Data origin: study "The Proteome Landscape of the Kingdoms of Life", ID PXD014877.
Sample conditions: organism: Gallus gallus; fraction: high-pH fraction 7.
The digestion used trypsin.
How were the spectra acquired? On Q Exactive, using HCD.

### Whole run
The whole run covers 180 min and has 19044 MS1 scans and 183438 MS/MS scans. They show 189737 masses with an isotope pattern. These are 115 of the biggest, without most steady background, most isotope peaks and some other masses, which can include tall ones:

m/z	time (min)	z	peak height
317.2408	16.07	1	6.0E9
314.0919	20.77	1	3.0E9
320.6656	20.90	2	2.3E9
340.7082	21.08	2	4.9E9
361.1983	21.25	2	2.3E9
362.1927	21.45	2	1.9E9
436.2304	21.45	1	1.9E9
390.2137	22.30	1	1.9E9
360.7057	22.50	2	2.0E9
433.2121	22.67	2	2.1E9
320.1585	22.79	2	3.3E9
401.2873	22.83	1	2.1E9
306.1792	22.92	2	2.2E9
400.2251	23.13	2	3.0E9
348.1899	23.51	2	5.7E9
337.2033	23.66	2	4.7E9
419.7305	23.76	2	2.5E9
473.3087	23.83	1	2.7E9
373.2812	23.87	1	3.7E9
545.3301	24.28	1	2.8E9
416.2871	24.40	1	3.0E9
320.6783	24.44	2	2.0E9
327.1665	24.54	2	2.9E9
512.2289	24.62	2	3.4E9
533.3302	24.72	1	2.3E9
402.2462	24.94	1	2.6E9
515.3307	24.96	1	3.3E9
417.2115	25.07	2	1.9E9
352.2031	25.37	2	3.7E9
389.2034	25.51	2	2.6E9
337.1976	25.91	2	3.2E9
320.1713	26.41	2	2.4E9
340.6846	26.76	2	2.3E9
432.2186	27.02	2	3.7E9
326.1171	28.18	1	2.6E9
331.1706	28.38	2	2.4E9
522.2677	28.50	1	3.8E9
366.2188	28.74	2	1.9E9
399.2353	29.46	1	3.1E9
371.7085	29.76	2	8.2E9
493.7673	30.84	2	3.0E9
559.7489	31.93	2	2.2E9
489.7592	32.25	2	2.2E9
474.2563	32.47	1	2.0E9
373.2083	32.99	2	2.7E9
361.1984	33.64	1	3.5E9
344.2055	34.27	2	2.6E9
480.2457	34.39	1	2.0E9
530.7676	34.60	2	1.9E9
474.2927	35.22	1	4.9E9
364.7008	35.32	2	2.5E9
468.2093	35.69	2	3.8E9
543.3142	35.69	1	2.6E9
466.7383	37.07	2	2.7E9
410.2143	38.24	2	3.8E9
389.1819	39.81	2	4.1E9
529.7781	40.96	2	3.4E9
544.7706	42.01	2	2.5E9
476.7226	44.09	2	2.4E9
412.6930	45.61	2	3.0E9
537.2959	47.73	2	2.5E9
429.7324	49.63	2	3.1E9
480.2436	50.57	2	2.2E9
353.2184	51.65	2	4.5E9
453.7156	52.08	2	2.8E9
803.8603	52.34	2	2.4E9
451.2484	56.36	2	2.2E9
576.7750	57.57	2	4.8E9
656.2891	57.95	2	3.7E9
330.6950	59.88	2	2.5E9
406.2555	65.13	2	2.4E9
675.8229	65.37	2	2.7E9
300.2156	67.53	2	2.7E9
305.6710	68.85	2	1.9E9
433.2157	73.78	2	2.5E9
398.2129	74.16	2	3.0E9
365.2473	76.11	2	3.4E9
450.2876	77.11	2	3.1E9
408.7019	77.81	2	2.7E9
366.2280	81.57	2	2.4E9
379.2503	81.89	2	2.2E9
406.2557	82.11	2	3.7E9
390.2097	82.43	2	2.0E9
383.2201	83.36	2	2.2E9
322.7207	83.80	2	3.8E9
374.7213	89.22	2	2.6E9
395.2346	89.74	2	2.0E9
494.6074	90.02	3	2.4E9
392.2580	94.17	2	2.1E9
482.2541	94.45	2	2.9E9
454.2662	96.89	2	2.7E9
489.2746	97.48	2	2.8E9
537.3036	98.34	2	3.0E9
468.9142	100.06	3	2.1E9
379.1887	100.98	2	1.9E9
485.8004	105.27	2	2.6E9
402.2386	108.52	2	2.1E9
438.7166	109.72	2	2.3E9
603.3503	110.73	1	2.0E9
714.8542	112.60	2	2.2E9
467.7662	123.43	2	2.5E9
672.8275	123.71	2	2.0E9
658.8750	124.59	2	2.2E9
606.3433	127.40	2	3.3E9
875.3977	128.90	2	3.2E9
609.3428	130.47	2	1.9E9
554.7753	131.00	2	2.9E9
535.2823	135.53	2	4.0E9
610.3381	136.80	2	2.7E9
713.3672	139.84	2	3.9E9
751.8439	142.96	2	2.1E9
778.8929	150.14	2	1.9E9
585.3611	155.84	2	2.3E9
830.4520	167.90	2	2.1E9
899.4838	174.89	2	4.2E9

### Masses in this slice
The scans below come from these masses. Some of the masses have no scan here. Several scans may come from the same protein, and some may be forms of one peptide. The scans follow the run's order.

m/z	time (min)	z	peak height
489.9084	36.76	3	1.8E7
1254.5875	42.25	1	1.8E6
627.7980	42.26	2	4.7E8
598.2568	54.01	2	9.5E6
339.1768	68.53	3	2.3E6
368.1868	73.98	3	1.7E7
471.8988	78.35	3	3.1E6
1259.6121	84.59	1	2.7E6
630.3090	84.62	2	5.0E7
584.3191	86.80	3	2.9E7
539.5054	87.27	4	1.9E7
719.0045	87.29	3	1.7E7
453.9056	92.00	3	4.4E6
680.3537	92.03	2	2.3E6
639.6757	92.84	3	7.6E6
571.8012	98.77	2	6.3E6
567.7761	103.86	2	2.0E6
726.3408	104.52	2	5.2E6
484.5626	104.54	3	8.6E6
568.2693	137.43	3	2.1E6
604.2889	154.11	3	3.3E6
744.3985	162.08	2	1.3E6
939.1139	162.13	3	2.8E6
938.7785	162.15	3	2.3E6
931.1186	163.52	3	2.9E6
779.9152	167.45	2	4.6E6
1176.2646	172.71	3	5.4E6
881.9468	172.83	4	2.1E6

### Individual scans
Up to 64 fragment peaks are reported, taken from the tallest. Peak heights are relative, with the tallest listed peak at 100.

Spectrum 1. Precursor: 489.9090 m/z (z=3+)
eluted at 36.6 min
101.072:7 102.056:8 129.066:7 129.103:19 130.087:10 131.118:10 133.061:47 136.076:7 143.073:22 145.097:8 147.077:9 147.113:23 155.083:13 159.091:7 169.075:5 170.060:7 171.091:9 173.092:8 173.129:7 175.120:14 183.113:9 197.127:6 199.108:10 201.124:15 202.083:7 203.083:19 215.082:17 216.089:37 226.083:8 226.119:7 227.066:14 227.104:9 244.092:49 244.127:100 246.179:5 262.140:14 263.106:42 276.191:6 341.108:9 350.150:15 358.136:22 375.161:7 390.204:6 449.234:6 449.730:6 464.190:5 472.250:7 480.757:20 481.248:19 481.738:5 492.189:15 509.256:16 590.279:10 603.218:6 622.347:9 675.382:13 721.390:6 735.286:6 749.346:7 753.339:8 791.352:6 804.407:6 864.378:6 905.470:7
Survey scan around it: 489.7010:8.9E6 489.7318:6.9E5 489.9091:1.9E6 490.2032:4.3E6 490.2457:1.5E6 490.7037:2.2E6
Peak assignments:
175.120	y1+
675.382	y5+
804.407	y6+
905.470	y7+
102.056	Imm-E
Likeliest peptide: LC[+57.0215]TSTTESEVK[+57.0215]R - 0.35 or something else - 0.65
From: Cytochrome b-c1 complex subunit 1, mitochondrial (UQCRC1, A0A8V1A3B4), if the peptide is right

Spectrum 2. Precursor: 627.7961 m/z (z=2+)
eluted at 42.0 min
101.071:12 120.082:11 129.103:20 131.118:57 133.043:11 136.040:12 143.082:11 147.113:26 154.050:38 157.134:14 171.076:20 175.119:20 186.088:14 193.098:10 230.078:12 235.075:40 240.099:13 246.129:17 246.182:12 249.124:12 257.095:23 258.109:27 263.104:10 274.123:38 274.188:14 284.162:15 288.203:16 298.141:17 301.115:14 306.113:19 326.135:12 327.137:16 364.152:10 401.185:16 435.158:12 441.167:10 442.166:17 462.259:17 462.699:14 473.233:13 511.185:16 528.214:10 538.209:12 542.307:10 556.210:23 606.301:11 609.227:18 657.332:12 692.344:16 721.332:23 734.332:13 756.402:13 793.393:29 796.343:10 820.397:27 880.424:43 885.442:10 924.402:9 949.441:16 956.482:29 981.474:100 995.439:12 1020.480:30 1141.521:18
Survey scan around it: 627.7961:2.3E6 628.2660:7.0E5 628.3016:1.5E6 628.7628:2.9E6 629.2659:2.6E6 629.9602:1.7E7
Peak assignments:
147.113	y1+
246.182	y2+
462.259	y4+
692.344	y6+
793.393	y7+
880.424	y8+
981.474	y9+
1141.521	y10+
274.123	b2+
129.103	y1-H2O+
246.129	a2+
133.043	Imm-C(cam)
Likeliest peptide: LC[+57.0215]TSTTESEVK - 0.99
From: Cytochrome b-c1 complex subunit 1, mitochondrial (UQCRC1, A0A8V1A3B4)

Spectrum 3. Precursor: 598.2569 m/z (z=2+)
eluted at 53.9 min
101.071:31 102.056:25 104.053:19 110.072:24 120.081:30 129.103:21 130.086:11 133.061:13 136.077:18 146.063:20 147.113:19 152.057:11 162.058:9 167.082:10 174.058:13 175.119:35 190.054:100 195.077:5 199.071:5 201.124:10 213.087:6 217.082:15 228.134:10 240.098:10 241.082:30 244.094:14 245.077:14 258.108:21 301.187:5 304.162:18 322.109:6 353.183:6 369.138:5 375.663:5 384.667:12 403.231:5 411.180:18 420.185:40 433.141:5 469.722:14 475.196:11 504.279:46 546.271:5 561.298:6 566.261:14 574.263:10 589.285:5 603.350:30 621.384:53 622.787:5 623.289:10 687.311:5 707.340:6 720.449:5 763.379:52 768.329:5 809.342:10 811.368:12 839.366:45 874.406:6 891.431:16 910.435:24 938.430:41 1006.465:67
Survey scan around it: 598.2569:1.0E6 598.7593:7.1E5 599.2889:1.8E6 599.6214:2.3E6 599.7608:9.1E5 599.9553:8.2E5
Peak assignments:
175.119	y1+
304.162	y2+
403.231	y3+
504.279	y4+
603.350	y5+
763.379	y6+
891.431	y7+
1006.465	y8+
190.054	b1+
433.141	b3+
874.406	y7-NH3+
241.082	b2-CH4SO+
162.058	a1+
566.261	p-CH4SO++
101.071	Imm-Q
102.056	Imm-E
104.053	Imm-M
Likeliest peptide: [+42.0106]-M[+15.9949]DQC[+57.0215]VTVER - 0.99
From: E3 ubiquitin-protein transferase RMND5A (RMND5A, Q9H871, Homo sapiens)
Probably mixed in: YSSHVPHVLR, charge 2, m/z 597.82; its peaks: b4+ 475.196, b5+ 574.263, y5+ 621.384, y6+ 720.449

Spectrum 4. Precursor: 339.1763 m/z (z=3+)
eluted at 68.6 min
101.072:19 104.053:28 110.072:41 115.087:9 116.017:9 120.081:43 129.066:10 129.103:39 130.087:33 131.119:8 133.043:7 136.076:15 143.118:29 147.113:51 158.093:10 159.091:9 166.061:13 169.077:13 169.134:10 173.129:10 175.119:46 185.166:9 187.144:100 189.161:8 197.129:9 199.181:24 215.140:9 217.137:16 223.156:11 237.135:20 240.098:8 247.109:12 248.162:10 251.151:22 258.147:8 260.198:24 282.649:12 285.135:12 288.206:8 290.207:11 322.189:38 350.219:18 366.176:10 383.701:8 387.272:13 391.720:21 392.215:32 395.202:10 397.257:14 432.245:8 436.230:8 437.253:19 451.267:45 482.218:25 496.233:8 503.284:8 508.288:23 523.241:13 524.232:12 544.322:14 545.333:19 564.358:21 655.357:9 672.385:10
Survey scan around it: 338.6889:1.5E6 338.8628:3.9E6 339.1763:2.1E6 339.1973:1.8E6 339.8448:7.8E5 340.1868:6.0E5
Peak assignments:
175.119	y1+
322.189	y2+
482.218	y3+
237.135	b2+
350.219	b3+
437.253	b4+
158.093	y1-NH3+
110.072	Imm-H
120.081	Imm-F
133.043	Imm-C(cam)
Likeliest peptide: VHLSPC[+57.0215]FR - 0.99
From: Tubulin beta chain (A0A480KI69, Sus scrofa)

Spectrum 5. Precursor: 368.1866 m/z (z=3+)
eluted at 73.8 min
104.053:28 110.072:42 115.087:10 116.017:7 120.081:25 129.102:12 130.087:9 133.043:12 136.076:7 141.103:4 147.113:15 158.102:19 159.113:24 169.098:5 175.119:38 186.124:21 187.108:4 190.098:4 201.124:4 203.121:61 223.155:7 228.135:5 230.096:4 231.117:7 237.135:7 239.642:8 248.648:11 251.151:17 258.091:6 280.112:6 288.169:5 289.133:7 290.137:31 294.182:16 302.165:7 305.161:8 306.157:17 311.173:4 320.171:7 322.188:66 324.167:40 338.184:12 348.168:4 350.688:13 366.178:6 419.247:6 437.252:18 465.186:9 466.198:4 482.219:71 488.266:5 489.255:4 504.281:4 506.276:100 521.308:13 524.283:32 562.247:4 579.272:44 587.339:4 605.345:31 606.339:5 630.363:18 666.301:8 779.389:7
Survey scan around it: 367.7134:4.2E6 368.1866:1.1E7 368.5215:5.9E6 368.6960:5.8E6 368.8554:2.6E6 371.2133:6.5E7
Relative to scan 4, this peptide measures about 87.03 Da heavier. Recurring here: that scan's y1+, y2+ and y3+. Shifted by that mass: scan 4's b2+ to 324.167 (b3+ here), b3+ to 437.252 (b4+ here), b4+ to 524.283 (b5+ here).
Peak assignments:
175.119	y1+
322.188	y2+
482.219	y3+
579.272	y4+
290.137	y4++
666.301	y5+
779.389	y6+
187.108	b2+
324.167	b3+
437.252	b4+
524.283	b5+
311.173	b6++
305.161	y2-NH3+
562.247	y4-NH3+
169.098	b2-H2O+
306.157	b3-H2O+
506.276	b5-H2O+
302.165	b6-H2O++
159.113	a2+
201.124	int(LS)
223.155	int(HL-CO)
230.096	int(PC[+57.0215]-CO)
237.135	int(VH)
251.151	int(HL)
258.091	int(PC[+57.0215])
320.171	int(HLS-H2O)
338.184	int(HLS)
110.072	Imm-H
120.081	Imm-F
133.043	Imm-C(cam)
Likeliest peptide: SVHLSPC[+57.0215]FR - 0.99
From: Tubulin beta chain (A0A480KI69, Sus scrofa)

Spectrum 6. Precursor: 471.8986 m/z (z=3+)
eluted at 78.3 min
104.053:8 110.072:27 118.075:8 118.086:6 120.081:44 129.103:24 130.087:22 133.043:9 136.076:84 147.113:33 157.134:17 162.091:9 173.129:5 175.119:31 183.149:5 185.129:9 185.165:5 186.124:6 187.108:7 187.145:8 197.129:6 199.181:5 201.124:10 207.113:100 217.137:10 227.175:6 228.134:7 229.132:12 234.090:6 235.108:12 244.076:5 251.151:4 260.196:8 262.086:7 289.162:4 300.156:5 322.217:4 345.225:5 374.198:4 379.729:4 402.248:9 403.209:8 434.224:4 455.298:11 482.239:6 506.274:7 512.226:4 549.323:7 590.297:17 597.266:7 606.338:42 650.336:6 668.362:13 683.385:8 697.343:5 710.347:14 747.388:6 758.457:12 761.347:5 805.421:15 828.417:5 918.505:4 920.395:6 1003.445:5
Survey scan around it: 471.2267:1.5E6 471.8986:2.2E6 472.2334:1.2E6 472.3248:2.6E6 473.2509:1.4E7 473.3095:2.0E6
Peak assignments:
147.113	y1+
260.196	y2+
668.362	y6+
805.421	y7+
918.505	y8+
590.297	y10++
235.108	b2+
129.103	y1-H2O+
130.087	y1-NH3+
207.113	a2+
234.090	int(C[+57.0215]T-CO)
244.076	int(C[+57.0215]T-H2O)
251.151	int(IH)
262.086	int(C[+57.0215]T)
512.226	int(C[+57.0215]TIH)
110.072	Imm-H
120.081	Imm-F
133.043	Imm-C(cam)
136.076	Imm-Y
Likeliest peptide: SFC[+57.0215]TIHSTGYLK - 0.99
From: Basic helix-loop-helix ARNT-like protein 1 (BMAL1, Q9I8T7)

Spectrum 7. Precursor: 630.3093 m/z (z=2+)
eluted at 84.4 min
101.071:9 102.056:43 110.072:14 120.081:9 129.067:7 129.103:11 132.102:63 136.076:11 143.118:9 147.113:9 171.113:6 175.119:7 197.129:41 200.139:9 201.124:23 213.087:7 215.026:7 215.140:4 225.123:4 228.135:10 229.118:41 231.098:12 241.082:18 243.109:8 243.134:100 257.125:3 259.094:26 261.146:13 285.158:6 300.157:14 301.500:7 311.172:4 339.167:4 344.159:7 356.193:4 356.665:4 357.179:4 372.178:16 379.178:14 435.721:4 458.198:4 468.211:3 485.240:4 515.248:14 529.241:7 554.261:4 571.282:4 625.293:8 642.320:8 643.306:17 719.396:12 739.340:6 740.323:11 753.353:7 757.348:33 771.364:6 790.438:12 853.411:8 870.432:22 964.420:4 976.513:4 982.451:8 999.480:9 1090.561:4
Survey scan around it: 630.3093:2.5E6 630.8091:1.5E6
Peak assignments:
132.102	y1+
261.146	y2+
229.118	b2+
300.157	b3+
515.248	b5+
643.306	b6+
757.348	b7+
870.432	b8+
999.480	b9+
243.134	y2-H2O+
372.178	y3-H2O+
625.293	b6-H2O+
739.340	b7-H2O+
740.323	b7-NH3+
853.411	b8-NH3+
982.451	b9-NH3+
201.124	a2+
200.139	int(NI-CO)
228.135	int(NI)
231.098	int(EE-CO)
241.082	int(EE-H2O)
243.109	int(QN)
257.125	int(QQ)
259.094	int(EE)
339.167	int(NIE-H2O)
344.159	int(SQQ)
356.193	int(QNI)
357.179	int(NIE)
458.198	int(SQQN)
485.240	int(QNIE)
101.071	Imm-Q
102.056	Imm-E
Likeliest peptide: VEASQQNIEEI - 0.99
From: B-cell CLL/lymphoma 7 protein family member A (BCL7A, A0A8V1A2R1)

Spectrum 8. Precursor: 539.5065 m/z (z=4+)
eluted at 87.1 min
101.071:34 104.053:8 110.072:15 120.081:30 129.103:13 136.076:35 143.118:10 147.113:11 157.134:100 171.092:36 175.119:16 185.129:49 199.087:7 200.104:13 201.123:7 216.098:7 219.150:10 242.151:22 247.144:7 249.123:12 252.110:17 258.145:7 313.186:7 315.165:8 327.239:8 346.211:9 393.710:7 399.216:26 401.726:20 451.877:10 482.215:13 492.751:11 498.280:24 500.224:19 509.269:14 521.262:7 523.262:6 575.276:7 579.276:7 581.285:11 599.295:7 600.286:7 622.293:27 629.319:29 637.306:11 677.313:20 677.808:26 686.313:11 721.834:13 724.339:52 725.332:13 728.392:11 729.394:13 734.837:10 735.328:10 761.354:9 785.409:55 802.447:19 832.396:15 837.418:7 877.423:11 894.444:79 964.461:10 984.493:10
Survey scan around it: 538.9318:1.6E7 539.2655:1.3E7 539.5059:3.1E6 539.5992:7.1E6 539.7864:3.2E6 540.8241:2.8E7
Peak assignments:
147.113	y1+
346.211	y3+
509.269	y4+
600.286	y9++
252.110	b2+
500.224	b4+
599.295	b5+
129.103	y1-H2O+
258.145	y2-NH3+
734.837	y12-NH3++
482.215	b4-H2O+
581.285	b5-H2O+
101.071	Imm-Q
110.072	Imm-H
120.081	Imm-F
136.076	Imm-Y
Likeliest peptide: NHFTVAQSAHFDQYYAQK - 0.90
From: Sulfotransferase 1B1 (SULT1B1, Q8JG30)
Probably mixed in: AIGLSNFNSR, charge 2, m/z 539.79; its peaks: y1+ 175.119, b2+ 185.129, b3+ 242.151, y4+ 523.262, y5+ 637.306, y6+ 724.339, y7+ 837.418, y8+ 894.444

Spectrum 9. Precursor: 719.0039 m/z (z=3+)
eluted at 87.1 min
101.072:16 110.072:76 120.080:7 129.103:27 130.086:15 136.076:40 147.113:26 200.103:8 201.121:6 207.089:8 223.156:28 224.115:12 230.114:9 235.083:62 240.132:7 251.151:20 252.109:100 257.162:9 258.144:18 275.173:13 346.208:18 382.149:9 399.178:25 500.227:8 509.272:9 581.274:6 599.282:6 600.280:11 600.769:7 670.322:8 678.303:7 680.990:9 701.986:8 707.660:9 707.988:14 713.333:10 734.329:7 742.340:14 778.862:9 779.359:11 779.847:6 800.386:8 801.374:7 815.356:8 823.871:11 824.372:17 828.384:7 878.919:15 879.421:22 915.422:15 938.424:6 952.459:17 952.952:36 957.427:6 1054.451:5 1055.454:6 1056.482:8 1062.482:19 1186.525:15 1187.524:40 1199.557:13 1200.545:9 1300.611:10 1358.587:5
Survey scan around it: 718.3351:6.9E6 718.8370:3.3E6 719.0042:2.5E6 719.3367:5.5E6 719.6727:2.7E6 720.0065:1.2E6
The same neutral mass as scan 8, at another charge and at about the same time. Shared peaks include scan 8's b2+, b4+, b5+, y1+, y3+, y4+ and y9++.
Peak assignments:
147.113	y1+
275.173	y2+
346.208	y3+
509.272	y4+
800.386	y6+
915.422	y7+
1062.482	y8+
1199.557	y9+
600.280	y9++
778.862	y13++
828.384	y14++
878.919	y15++
952.459	y16++
680.990	y17+++
252.109	b2+
399.178	b3+
500.227	b4+
599.282	b5+
670.322	b6+
678.303	b12++
742.340	b13++
823.871	b14++
129.103	y1-H2O+
130.086	y1-NH3+
257.162	y2-H2O+
258.144	y2-NH3+
734.329	y12-H2O++
235.083	b2-NH3+
382.149	b3-NH3+
581.274	b5-H2O+
815.356	b14-NH3++
224.115	a2+
713.333	p-NH3+++
200.103	int(AQ)
101.072	Imm-Q
110.072	Imm-H
120.080	Imm-F
136.076	Imm-Y
779.359	y13++ isotope
824.372	b14++ isotope
879.421	y15++ isotope
952.952	y16++ isotope
Likeliest peptide: NHFTVAQSAHFDQYYAQK - 0.99
From: Sulfotransferase 1B1 (SULT1B1, Q8JG30)

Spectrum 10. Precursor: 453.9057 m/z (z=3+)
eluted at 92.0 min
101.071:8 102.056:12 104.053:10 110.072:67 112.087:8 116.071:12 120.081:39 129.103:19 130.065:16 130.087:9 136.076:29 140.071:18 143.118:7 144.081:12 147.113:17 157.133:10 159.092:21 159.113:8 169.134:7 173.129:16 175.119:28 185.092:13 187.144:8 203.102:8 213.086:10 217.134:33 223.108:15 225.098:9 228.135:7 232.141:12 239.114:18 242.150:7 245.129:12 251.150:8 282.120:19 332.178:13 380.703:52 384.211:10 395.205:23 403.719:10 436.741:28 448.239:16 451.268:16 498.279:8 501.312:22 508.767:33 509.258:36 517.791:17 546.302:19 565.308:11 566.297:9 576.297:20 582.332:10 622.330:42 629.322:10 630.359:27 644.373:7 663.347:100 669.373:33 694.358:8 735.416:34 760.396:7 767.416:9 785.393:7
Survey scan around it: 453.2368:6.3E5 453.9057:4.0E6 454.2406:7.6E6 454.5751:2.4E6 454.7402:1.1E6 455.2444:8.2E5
Peak assignments:
175.119	y1+
232.141	y2+
395.205	y3+
622.330	y5+
735.416	y6+
436.741	y7++
508.767	y9++
565.308	y10++
213.086	b2-H2O+
102.056	a1+
203.102	a2+
282.120	int(GSH)
451.268	int(SHLL)
110.072	Imm-H
112.087	Imm-R-NH3
136.076	Imm-Y
Likeliest peptide: ETIGSHLLNYGR - 0.99
From: Cytochrome b-c1 complex subunit 1, mitochondrial (UQCRC1, A0A8V1A3B4)

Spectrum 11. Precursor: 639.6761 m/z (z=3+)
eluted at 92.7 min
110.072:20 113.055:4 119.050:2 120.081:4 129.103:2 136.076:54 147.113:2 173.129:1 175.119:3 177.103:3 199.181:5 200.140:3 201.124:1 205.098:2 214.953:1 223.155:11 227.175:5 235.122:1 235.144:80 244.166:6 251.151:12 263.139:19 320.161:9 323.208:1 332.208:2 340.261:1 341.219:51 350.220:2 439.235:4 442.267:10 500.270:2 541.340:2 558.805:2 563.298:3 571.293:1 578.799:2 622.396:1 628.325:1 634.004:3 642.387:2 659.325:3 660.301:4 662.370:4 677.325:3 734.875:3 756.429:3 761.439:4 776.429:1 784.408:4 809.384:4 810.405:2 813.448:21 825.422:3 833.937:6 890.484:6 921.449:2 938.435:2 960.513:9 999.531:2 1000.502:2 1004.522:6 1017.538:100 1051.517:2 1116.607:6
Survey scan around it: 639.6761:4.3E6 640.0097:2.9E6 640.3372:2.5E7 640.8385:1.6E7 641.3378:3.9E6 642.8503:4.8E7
Peak assignments:
175.119	y1+
563.298	y5+
662.370	y6+
761.439	y7+
890.484	y8+
1004.522	y9+
571.293	y10++
734.875	y13++
784.408	y14++
833.937	y15++
251.151	b2+
350.220	b3+
776.429	b7+
578.799	b10++
628.325	b11++
825.422	y15-NH3++
332.208	b3-H2O+
223.155	a2+
634.004	p-NH3+++
110.072	Imm-H
Likeliest peptide: HLVVVNNHNEVVGMVTR - 0.99
From: Chloride channel protein (CLCN7, A0A8V0YYV5)
Probably mixed in: YVGFGNTVTPPK, charge 2, m/z 640.34; its peaks: y1+ 147.113, y2+ 244.166, b2+ 263.139, b3+ 320.161, y3+ 341.219, y4+ 442.267, y5+ 541.340, y6+ 642.387, y7+ 756.429, y8+ 813.448, y9+ 960.513, y10+ 1017.538, y11+ 1116.607

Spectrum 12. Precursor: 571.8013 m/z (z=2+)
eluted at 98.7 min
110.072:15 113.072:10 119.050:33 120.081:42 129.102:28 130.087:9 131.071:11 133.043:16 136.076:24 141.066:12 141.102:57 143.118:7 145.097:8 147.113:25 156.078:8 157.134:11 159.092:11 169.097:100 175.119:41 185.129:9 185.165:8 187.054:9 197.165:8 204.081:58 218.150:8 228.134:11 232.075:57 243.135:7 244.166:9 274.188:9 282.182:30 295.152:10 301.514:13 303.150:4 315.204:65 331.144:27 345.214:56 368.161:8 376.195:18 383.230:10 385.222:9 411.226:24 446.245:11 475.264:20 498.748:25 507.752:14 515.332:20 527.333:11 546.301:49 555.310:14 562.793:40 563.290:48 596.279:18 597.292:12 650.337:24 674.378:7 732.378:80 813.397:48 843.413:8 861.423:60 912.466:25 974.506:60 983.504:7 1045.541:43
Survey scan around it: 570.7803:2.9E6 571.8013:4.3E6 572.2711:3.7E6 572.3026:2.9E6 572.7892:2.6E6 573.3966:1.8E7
Peak assignments:
175.119	y1+
376.195	y3+
475.264	y4+
546.301	y5+
732.378	y6+
861.423	y7+
974.506	y8+
1045.541	y9+
169.097	b2+
282.182	b3+
411.226	b4+
843.413	y7-H2O+
650.337	b6-H2O+
141.102	a2+
383.230	a4+
562.793	p-H2O++
563.290	p-NH3++
157.134	int(AL-CO)
185.129	int(AL)
243.135	int(LE)
159.092	Imm-W
Likeliest peptide: PALEWAVSNR - 0.99
From: E3 ubiquitin-protein transferase RMND5A (RMND5A, Q9H871, Homo sapiens)

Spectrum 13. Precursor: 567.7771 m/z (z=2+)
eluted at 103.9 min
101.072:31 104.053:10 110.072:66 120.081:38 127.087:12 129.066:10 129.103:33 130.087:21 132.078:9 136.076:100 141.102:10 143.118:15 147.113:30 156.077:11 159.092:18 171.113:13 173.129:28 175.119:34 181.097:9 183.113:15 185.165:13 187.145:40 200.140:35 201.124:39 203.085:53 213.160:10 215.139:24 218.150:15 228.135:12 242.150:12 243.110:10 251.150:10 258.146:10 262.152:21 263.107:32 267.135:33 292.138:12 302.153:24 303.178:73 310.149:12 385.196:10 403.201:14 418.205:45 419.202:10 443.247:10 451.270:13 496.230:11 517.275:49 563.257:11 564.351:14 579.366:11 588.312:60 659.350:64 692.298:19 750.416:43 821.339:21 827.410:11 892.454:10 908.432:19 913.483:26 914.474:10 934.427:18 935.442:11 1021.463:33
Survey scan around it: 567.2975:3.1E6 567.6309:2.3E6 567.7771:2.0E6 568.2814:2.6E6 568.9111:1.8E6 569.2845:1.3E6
Peak assignments:
175.119	y1+
262.152	y2+
563.257	y4+
692.298	y5+
821.339	y6+
934.427	y7+
1021.463	y8+
201.124	b2+
443.247	b4+
183.113	b2-H2O+
173.129	a2+
159.092	Imm-W
Likeliest peptide: ISLEEWDSR - 0.95
From: Cytochrome b-c1 complex subunit 1, mitochondrial (UQCRC1, A0A8V1A3B4)

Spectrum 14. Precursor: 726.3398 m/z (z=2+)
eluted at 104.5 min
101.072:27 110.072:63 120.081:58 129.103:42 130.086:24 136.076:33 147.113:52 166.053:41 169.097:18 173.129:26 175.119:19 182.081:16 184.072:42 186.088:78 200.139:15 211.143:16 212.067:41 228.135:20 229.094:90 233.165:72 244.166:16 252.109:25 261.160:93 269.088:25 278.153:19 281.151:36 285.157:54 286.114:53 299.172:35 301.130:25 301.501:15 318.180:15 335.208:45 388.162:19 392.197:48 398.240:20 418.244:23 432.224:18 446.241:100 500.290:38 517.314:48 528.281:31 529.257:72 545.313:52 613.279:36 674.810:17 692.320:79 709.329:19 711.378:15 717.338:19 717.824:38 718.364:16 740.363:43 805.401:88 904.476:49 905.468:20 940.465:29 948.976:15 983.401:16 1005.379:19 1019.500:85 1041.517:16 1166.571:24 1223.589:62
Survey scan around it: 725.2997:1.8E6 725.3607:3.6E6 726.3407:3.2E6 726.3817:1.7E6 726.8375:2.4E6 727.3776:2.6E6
Peak assignments:
147.113	y1+
278.153	y2+
392.197	y3+
529.257	y4+
692.320	y5+
805.401	y6+
904.476	y7+
1019.500	y8+
1166.571	y9+
1223.589	y10+
229.094	b2+
286.114	b3+
129.103	y1-H2O+
130.086	y1-NH3+
212.067	b2-NH3+
269.088	b3-NH3+
717.338	p-H2O++
717.824	p-NH3++
252.109	int(HN)
301.130	int(YH)
110.072	Imm-H
120.081	Imm-F
136.076	Imm-Y
Likeliest peptide: NNGFDVLYHNMK - 0.99
From: F-BAR domain only protein 2 (Fcho2, Q3UQN2, Mus musculus)

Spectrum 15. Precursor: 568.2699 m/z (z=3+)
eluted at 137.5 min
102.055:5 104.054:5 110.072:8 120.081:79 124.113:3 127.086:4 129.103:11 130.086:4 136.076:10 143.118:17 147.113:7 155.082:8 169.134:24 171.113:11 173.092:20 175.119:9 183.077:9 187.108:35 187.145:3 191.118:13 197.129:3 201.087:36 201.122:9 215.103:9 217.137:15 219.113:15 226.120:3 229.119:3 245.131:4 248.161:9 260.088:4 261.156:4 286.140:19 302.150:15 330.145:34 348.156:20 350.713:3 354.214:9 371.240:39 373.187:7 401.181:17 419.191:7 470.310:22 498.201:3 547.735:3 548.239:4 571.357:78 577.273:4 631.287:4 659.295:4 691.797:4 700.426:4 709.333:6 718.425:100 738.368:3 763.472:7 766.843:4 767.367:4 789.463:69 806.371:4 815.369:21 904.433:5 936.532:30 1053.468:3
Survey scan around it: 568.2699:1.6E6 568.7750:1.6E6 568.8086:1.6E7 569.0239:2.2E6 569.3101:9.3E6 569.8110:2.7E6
Peak assignments:
147.113	y1+
261.156	y2+
904.433	y7+
659.295	y10++
215.103	b2+
286.140	b3+
129.103	y1-H2O+
130.086	y1-NH3+
187.108	a2+
104.054	Imm-M
110.072	Imm-H
120.081	Imm-F
136.076	Imm-Y
Likeliest peptide: DVAVSYYHFDLMNK selected as M+1 - 0.85 or something else - 0.15
From: Sulfotransferase 1B1 (SULT1B1, Q8JG30)

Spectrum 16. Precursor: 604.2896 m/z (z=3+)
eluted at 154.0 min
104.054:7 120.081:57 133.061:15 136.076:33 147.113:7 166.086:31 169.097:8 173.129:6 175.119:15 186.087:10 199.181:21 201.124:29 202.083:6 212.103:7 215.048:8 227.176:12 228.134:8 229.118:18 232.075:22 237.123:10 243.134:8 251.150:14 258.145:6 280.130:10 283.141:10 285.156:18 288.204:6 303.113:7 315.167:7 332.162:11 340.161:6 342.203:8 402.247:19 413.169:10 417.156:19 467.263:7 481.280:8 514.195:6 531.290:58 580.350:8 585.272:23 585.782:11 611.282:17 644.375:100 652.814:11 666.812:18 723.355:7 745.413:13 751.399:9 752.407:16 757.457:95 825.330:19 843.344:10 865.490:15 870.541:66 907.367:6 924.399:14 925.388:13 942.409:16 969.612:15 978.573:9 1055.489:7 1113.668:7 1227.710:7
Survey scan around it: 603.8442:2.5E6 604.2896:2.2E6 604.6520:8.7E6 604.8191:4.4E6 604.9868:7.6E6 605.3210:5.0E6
Peak assignments:
166.086	y1+
237.123	y2+
251.150	b2+
243.134	b4++
585.272	b10++
666.812	b11++
723.355	b12++
120.081	Imm-F
136.076	Imm-Y
Likeliest peptide: LHPHPGTWDQYLEAF - 0.90
From: Sulfotransferase 1B1 (SULT1B1, Q8JG30)

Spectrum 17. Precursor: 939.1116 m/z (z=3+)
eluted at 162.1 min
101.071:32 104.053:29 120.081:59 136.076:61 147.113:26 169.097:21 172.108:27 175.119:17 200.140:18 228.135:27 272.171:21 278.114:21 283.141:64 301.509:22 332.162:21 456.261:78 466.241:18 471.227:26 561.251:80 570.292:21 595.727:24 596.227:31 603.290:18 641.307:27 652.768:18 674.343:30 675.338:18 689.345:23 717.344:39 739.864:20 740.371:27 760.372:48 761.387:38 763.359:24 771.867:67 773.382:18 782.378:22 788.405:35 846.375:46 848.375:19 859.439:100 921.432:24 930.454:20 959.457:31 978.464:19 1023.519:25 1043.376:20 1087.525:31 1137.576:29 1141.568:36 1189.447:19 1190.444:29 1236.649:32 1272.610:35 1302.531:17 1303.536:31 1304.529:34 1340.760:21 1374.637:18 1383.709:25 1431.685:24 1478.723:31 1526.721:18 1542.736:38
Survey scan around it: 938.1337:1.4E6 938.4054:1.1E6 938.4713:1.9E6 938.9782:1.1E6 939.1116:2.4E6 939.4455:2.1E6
Peak assignments:
175.119	y1+
272.171	y2+
456.261	y4+
603.290	y5+
717.344	y6+
846.375	y7+
959.457	y8+
1087.525	y9+
1374.637	y12+
1542.736	y14+
771.867	y14++
978.464	y18++
570.292	b5+
788.405	b7+
859.439	b8+
1141.568	b11+
1272.610	b12+
782.378	y7-CH4SO+
471.227	y8-H2O++
1023.519	y9-CH4SO+
1478.723	y14-CH4SO+
739.864	y14-CH4SO++
763.359	y14-NH3++
283.141	int(PGQ)
101.071	Imm-Q
104.053	Imm-M
120.081	Imm-F
740.371	y14-CH4SO++ isotope
Likeliest peptide: VPMLEFAAPGQMPAGTEQLENM[+15.9949]PSPR selected as M+1 - 0.99
From: Sulfotransferase 1B1 (SULT1B1, Q8JG30)

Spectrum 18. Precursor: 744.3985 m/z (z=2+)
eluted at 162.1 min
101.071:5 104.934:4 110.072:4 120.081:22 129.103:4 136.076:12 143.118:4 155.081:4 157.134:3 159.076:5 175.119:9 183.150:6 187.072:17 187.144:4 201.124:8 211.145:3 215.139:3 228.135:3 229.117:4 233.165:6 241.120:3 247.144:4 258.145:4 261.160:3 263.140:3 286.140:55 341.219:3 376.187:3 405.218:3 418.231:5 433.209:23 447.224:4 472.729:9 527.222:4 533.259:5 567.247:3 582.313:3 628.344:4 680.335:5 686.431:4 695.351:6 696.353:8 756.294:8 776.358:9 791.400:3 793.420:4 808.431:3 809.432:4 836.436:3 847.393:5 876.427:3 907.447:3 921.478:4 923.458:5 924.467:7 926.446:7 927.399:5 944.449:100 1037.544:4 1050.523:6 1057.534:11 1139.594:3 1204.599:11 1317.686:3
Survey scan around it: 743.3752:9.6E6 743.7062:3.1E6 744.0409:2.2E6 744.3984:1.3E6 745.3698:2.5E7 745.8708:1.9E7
Peak assignments:
175.119	y1+
567.247	y4+
680.335	y5+
793.420	y6+
921.478	y7+
1050.523	y8+
582.313	y9++
1317.686	y11+
228.135	b3+
143.118	a2+
101.071	Imm-Q
136.076	Imm-Y
Likeliest peptide: AVGPIEQLLDYNR - 0.90
From: Cytochrome b-c1 complex subunit 1, mitochondrial (UQCRC1, A0A8V1A3B4)

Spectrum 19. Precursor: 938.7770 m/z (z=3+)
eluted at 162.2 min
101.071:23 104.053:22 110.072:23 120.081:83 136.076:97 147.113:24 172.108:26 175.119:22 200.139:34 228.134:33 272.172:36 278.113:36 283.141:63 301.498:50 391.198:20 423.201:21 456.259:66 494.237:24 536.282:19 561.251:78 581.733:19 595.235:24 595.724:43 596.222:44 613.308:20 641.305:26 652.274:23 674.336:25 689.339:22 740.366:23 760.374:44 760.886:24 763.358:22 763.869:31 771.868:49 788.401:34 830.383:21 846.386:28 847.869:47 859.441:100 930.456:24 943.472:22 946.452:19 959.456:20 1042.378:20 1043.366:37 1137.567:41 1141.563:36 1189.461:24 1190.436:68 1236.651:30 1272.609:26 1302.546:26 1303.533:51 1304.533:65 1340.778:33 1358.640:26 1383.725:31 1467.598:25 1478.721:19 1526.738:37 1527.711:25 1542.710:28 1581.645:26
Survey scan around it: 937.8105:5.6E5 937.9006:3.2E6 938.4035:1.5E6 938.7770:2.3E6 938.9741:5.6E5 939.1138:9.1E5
Peak assignments:
175.119	y1+
272.172	y2+
456.259	y4+
830.383	y7+
943.472	y8+
1358.640	y12+
1526.738	y14+
763.869	y14++
788.401	b7+
859.441	b8+
1141.563	b11+
283.141	int(PGQ)
689.339	int(PMLEFA)
101.071	Imm-Q
104.053	Imm-M
120.081	Imm-F
Likeliest peptide: VPMLEFAAPGQM[+15.9949]PAGTEQLENMPSPR - 0.85 or something else - 0.15
From: Sulfotransferase 1B1 (SULT1B1, Q8JG30)

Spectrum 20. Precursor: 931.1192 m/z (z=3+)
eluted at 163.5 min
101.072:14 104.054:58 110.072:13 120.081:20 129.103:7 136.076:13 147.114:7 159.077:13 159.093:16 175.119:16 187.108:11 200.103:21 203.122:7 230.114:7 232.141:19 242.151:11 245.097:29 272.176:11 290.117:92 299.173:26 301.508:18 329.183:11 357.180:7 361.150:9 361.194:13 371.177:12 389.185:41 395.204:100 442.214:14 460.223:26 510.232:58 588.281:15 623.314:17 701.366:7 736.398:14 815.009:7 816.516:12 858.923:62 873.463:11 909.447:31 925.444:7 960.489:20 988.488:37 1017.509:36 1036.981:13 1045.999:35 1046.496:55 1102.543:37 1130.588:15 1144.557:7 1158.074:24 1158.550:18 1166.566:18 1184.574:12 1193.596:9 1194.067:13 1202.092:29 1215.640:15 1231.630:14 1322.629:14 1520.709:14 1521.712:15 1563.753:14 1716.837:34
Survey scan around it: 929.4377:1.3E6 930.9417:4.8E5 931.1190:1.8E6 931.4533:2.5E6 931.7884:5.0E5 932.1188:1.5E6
Compared with scan 10, the neutral mass is about 1431.64 Da heavier. Shared peaks include scan 10's y1+, y2+ and y3+.
Peak assignments:
175.119	y1+
232.141	y2+
395.204	y3+
510.232	y4+
623.314	y5+
736.398	y6+
873.463	y7+
960.489	y8+
1017.509	y9+
1130.588	y10+
1231.630	y11+
1520.709	y13+
1716.837	y15+
858.923	y15++
909.447	y16++
988.488	y18++
1045.999	y19++
1102.543	y20++
1166.566	y21++
1202.092	y22++
159.077	b2+
290.117	b3+
389.185	b4+
460.223	b5+
588.281	b6+
701.366	b7+
1036.981	y19-H2O++
371.177	b4-H2O+
442.214	b5-H2O+
361.194	a4+
925.444	p-NH3+++
200.103	int(AQ)
242.151	int(QL)
299.173	int(VAQ)
357.180	int(QLD)
101.072	Imm-Q
104.054	Imm-M
110.072	Imm-H
136.076	Imm-Y
1046.496	y19++ isotope
1521.712	y13+ isotope
Likeliest peptide: SAMVAQLDGTTPVC[+57.0215]ETIGSHLLN[+0.9840]YGR - 0.99
From: Cytochrome b-c1 complex subunit 1, mitochondrial (UQCRC1, A0A8V1A3B4)

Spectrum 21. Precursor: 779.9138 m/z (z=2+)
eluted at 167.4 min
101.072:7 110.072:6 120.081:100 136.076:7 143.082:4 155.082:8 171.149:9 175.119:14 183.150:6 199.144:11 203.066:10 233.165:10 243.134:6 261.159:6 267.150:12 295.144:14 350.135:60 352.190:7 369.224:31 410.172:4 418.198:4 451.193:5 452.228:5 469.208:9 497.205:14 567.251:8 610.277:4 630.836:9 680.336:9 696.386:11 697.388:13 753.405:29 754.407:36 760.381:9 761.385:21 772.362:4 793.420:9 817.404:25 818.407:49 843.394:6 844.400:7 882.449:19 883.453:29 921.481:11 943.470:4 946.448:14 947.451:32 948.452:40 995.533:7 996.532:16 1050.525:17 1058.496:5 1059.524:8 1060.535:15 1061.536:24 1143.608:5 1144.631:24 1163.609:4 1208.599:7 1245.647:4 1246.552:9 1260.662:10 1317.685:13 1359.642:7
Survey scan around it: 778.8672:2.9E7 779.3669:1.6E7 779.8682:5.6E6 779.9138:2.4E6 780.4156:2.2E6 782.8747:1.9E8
Relative to scan 18, the neutral mass is about 71.03 Da heavier. Recurring here: that scan's y1+, y4+, y5+, y6+, y7+, y8+ and y11+.
Peak assignments:
175.119	y1+
452.228	y3+
567.251	y4+
680.336	y5+
793.420	y6+
921.481	y7+
1050.525	y8+
1163.609	y9+
1260.662	y10+
630.836	y10++
1317.685	y11+
143.082	b2+
101.072	Imm-Q
136.076	Imm-Y
Likeliest peptide: AAVGPIEQLLDYNR - 0.90
From: Cytochrome b-c1 complex subunit 1, mitochondrial (UQCRC1, A0A8V1A3B4)

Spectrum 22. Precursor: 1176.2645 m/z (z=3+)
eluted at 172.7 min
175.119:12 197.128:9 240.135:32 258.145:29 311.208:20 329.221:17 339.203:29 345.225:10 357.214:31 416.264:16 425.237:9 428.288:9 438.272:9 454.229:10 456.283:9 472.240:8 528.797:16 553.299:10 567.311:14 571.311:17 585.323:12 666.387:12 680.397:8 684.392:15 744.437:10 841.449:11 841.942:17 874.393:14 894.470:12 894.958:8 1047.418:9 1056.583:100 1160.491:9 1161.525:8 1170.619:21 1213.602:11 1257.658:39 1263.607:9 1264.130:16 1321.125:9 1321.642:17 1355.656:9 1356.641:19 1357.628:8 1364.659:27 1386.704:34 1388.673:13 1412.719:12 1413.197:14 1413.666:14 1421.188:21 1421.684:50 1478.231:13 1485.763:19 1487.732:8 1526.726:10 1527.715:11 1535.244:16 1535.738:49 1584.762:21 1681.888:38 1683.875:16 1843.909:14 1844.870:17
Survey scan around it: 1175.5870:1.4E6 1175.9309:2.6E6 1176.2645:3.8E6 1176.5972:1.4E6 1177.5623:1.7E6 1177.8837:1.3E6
Peak assignments:
175.119	y1+
345.225	y3+
416.264	y4+
744.437	y7+
1056.583	y10+
528.797	y10++
1170.619	y11+
1257.658	y12+
1386.704	y13+
1485.763	y14+
1681.888	y16+
841.449	y16++
1263.607	y24++
1321.125	y25++
1364.659	y26++
1421.188	y27++
1535.244	y29++
1584.762	y30++
258.145	b3+
357.214	b4+
456.283	b5+
571.311	b6+
684.392	b7+
1388.673	b14+
1843.909	b18+
1355.656	y26-H2O++
1526.726	y29-NH3++
240.135	b3-H2O+
339.203	b4-H2O+
438.272	b5-H2O+
553.299	b6-H2O+
666.387	b7-H2O+
329.221	a4+
428.288	a5+
197.128	int(PV)
425.237	int(PVVE)
1421.684	y27++ isotope
1535.738	y29++ isotope
Likeliest peptide: VGTVVDILSDTSSNHNGFPVVESNPNTTQVAGLR selected as M+2 - 0.50 or VGTVVDILSDTSSNHN[+0.9840]GFPVVESNPNTTQVAGLR selected as M+1 - 0.35 or VGTVVDILSDTSSN[+0.9840]HNGFPVVESNPNTTQVAGLR selected as M+1 - 0.15
From: Chloride channel protein (CLCN7, A0A8V0YYV5)

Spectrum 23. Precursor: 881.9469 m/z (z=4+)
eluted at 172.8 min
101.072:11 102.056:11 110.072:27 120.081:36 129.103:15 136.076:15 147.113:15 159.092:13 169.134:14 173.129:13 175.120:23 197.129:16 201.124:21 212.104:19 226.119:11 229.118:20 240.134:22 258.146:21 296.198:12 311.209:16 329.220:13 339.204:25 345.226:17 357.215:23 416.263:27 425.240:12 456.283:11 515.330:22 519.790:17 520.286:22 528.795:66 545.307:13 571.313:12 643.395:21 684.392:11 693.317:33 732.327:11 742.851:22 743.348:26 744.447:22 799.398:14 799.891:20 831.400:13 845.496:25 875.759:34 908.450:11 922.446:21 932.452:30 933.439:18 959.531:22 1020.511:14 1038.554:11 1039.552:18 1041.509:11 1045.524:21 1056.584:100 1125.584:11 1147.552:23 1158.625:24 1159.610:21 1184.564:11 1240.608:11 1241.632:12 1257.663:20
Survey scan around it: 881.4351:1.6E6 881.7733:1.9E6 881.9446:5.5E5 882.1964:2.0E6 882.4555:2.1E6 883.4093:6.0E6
Peak assignments:
175.120	y1+
345.226	y3+
416.263	y4+
515.330	y5+
643.395	y6+
744.447	y7+
845.496	y8+
959.531	y9+
1056.584	y10+
528.795	y10++
1257.663	y12+
258.146	b3+
357.215	b4+
456.283	b5+
571.313	b6+
684.392	b7+
922.446	b18++
1020.511	b20++
1039.552	y10-NH3+
519.790	y10-H2O++
520.286	y10-NH3++
240.134	b3-H2O+
339.204	b4-H2O+
129.103	a2+
329.220	a4+
169.134	int(PV-CO)
173.129	int(TV-CO)
197.129	int(PV)
201.124	int(TV)
212.104	int(NP)
229.118	int(DI)
296.198	int(PVV)
425.240	int(PVVE)
101.072	Imm-Q
102.056	Imm-E
110.072	Imm-H
120.081	Imm-F
Likeliest peptide: VGTVVDILSDTSSNHNGFPVVESNPNTTQVAGLR - 0.99
From: Chloride channel protein (CLCN7, A0A8V0YYV5)

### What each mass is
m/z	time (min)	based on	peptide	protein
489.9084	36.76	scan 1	LC[+57.0215]TSTTESEVK[+57.0215]R (only a guess)	UQCRC1, if the peptide is right
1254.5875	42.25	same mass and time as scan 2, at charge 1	LC[+57.0215]TSTTESEVK	UQCRC1
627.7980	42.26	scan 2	LC[+57.0215]TSTTESEVK	UQCRC1
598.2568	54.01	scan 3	[+42.0106]-M[+15.9949]DQC[+57.0215]VTVER	RMND5A
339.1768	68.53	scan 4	VHLSPC[+57.0215]FR	Tubulin beta chain (A0A480KI69)
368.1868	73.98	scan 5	SVHLSPC[+57.0215]FR	Tubulin beta chain (A0A480KI69)
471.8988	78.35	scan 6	SFC[+57.0215]TIHSTGYLK	BMAL1
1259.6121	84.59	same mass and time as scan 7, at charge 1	VEASQQNIEEI	BCL7A
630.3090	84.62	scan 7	VEASQQNIEEI	BCL7A
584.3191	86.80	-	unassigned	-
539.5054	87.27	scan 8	NHFTVAQSAHFDQYYAQK	SULT1B1
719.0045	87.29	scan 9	NHFTVAQSAHFDQYYAQK	SULT1B1
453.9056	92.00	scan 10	ETIGSHLLNYGR	UQCRC1
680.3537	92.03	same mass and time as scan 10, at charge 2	ETIGSHLLNYGR	UQCRC1
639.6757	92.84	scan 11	HLVVVNNHNEVVGMVTR	CLCN7
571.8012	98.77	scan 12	PALEWAVSNR	RMND5A
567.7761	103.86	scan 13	ISLEEWDSR	UQCRC1
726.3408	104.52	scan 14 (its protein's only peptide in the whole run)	NNGFDVLYHNMK	Fcho2 (rests on one peptide)
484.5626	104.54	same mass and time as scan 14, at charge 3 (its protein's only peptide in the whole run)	NNGFDVLYHNMK	Fcho2 (rests on one peptide)
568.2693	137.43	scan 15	DVAVSYYHFDLMNK selected as M+1	SULT1B1
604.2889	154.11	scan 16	LHPHPGTWDQYLEAF	SULT1B1
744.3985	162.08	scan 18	AVGPIEQLLDYNR	UQCRC1
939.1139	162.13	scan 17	VPMLEFAAPGQMPAGTEQLENM[+15.9949]PSPR selected as M+1	SULT1B1
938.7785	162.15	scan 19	VPMLEFAAPGQM[+15.9949]PAGTEQLENMPSPR	SULT1B1
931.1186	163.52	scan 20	SAMVAQLDGTTPVC[+57.0215]ETIGSHLLN[+0.9840]YGR	UQCRC1
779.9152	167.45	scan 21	AAVGPIEQLLDYNR	UQCRC1
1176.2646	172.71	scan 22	VGTVVDILSDTSSNHNGFPVVESNPNTTQVAGLR selected as M+2 (uncertain)	CLCN7
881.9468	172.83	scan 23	VGTVVDILSDTSSNHNGFPVVESNPNTTQVAGLR	CLCN7

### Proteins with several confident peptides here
- Scans 2, 10, 13, 18, 20 and 21: 6 peptides of Cytochrome b-c1 complex subunit 1, mitochondrial (UQCRC1, A0A8V1A3B4). These scans cover residues 406-416, 424-449, 451-459 and 484-497 of its 507 residues. Scan 1 may belong here too.
- Scans 3 and 12: 2 peptides of E3 ubiquitin-protein transferase RMND5A (RMND5A, Q9H871, Homo sapiens). These scans cover residues 1-9 and 171-180 of its 391 residues.
- Scans 4 and 5: 2 peptides of Tubulin beta chain (A0A480KI69, Sus scrofa). These scans cover residues 2-10 of its 375 residues.
- Scans 8, 9, 15, 16, 17 and 19: 4 peptides of Sulfotransferase 1B1 (SULT1B1, Q8JG30). These scans cover residues 79-104, 135-163 and 267-284 of its 296 residues.
- Scans 11, 22 and 23: 2 peptides of Chloride channel protein (CLCN7, A0A8V0YYV5). These scans cover residues 681-714 and 806-822 of its 843 residues.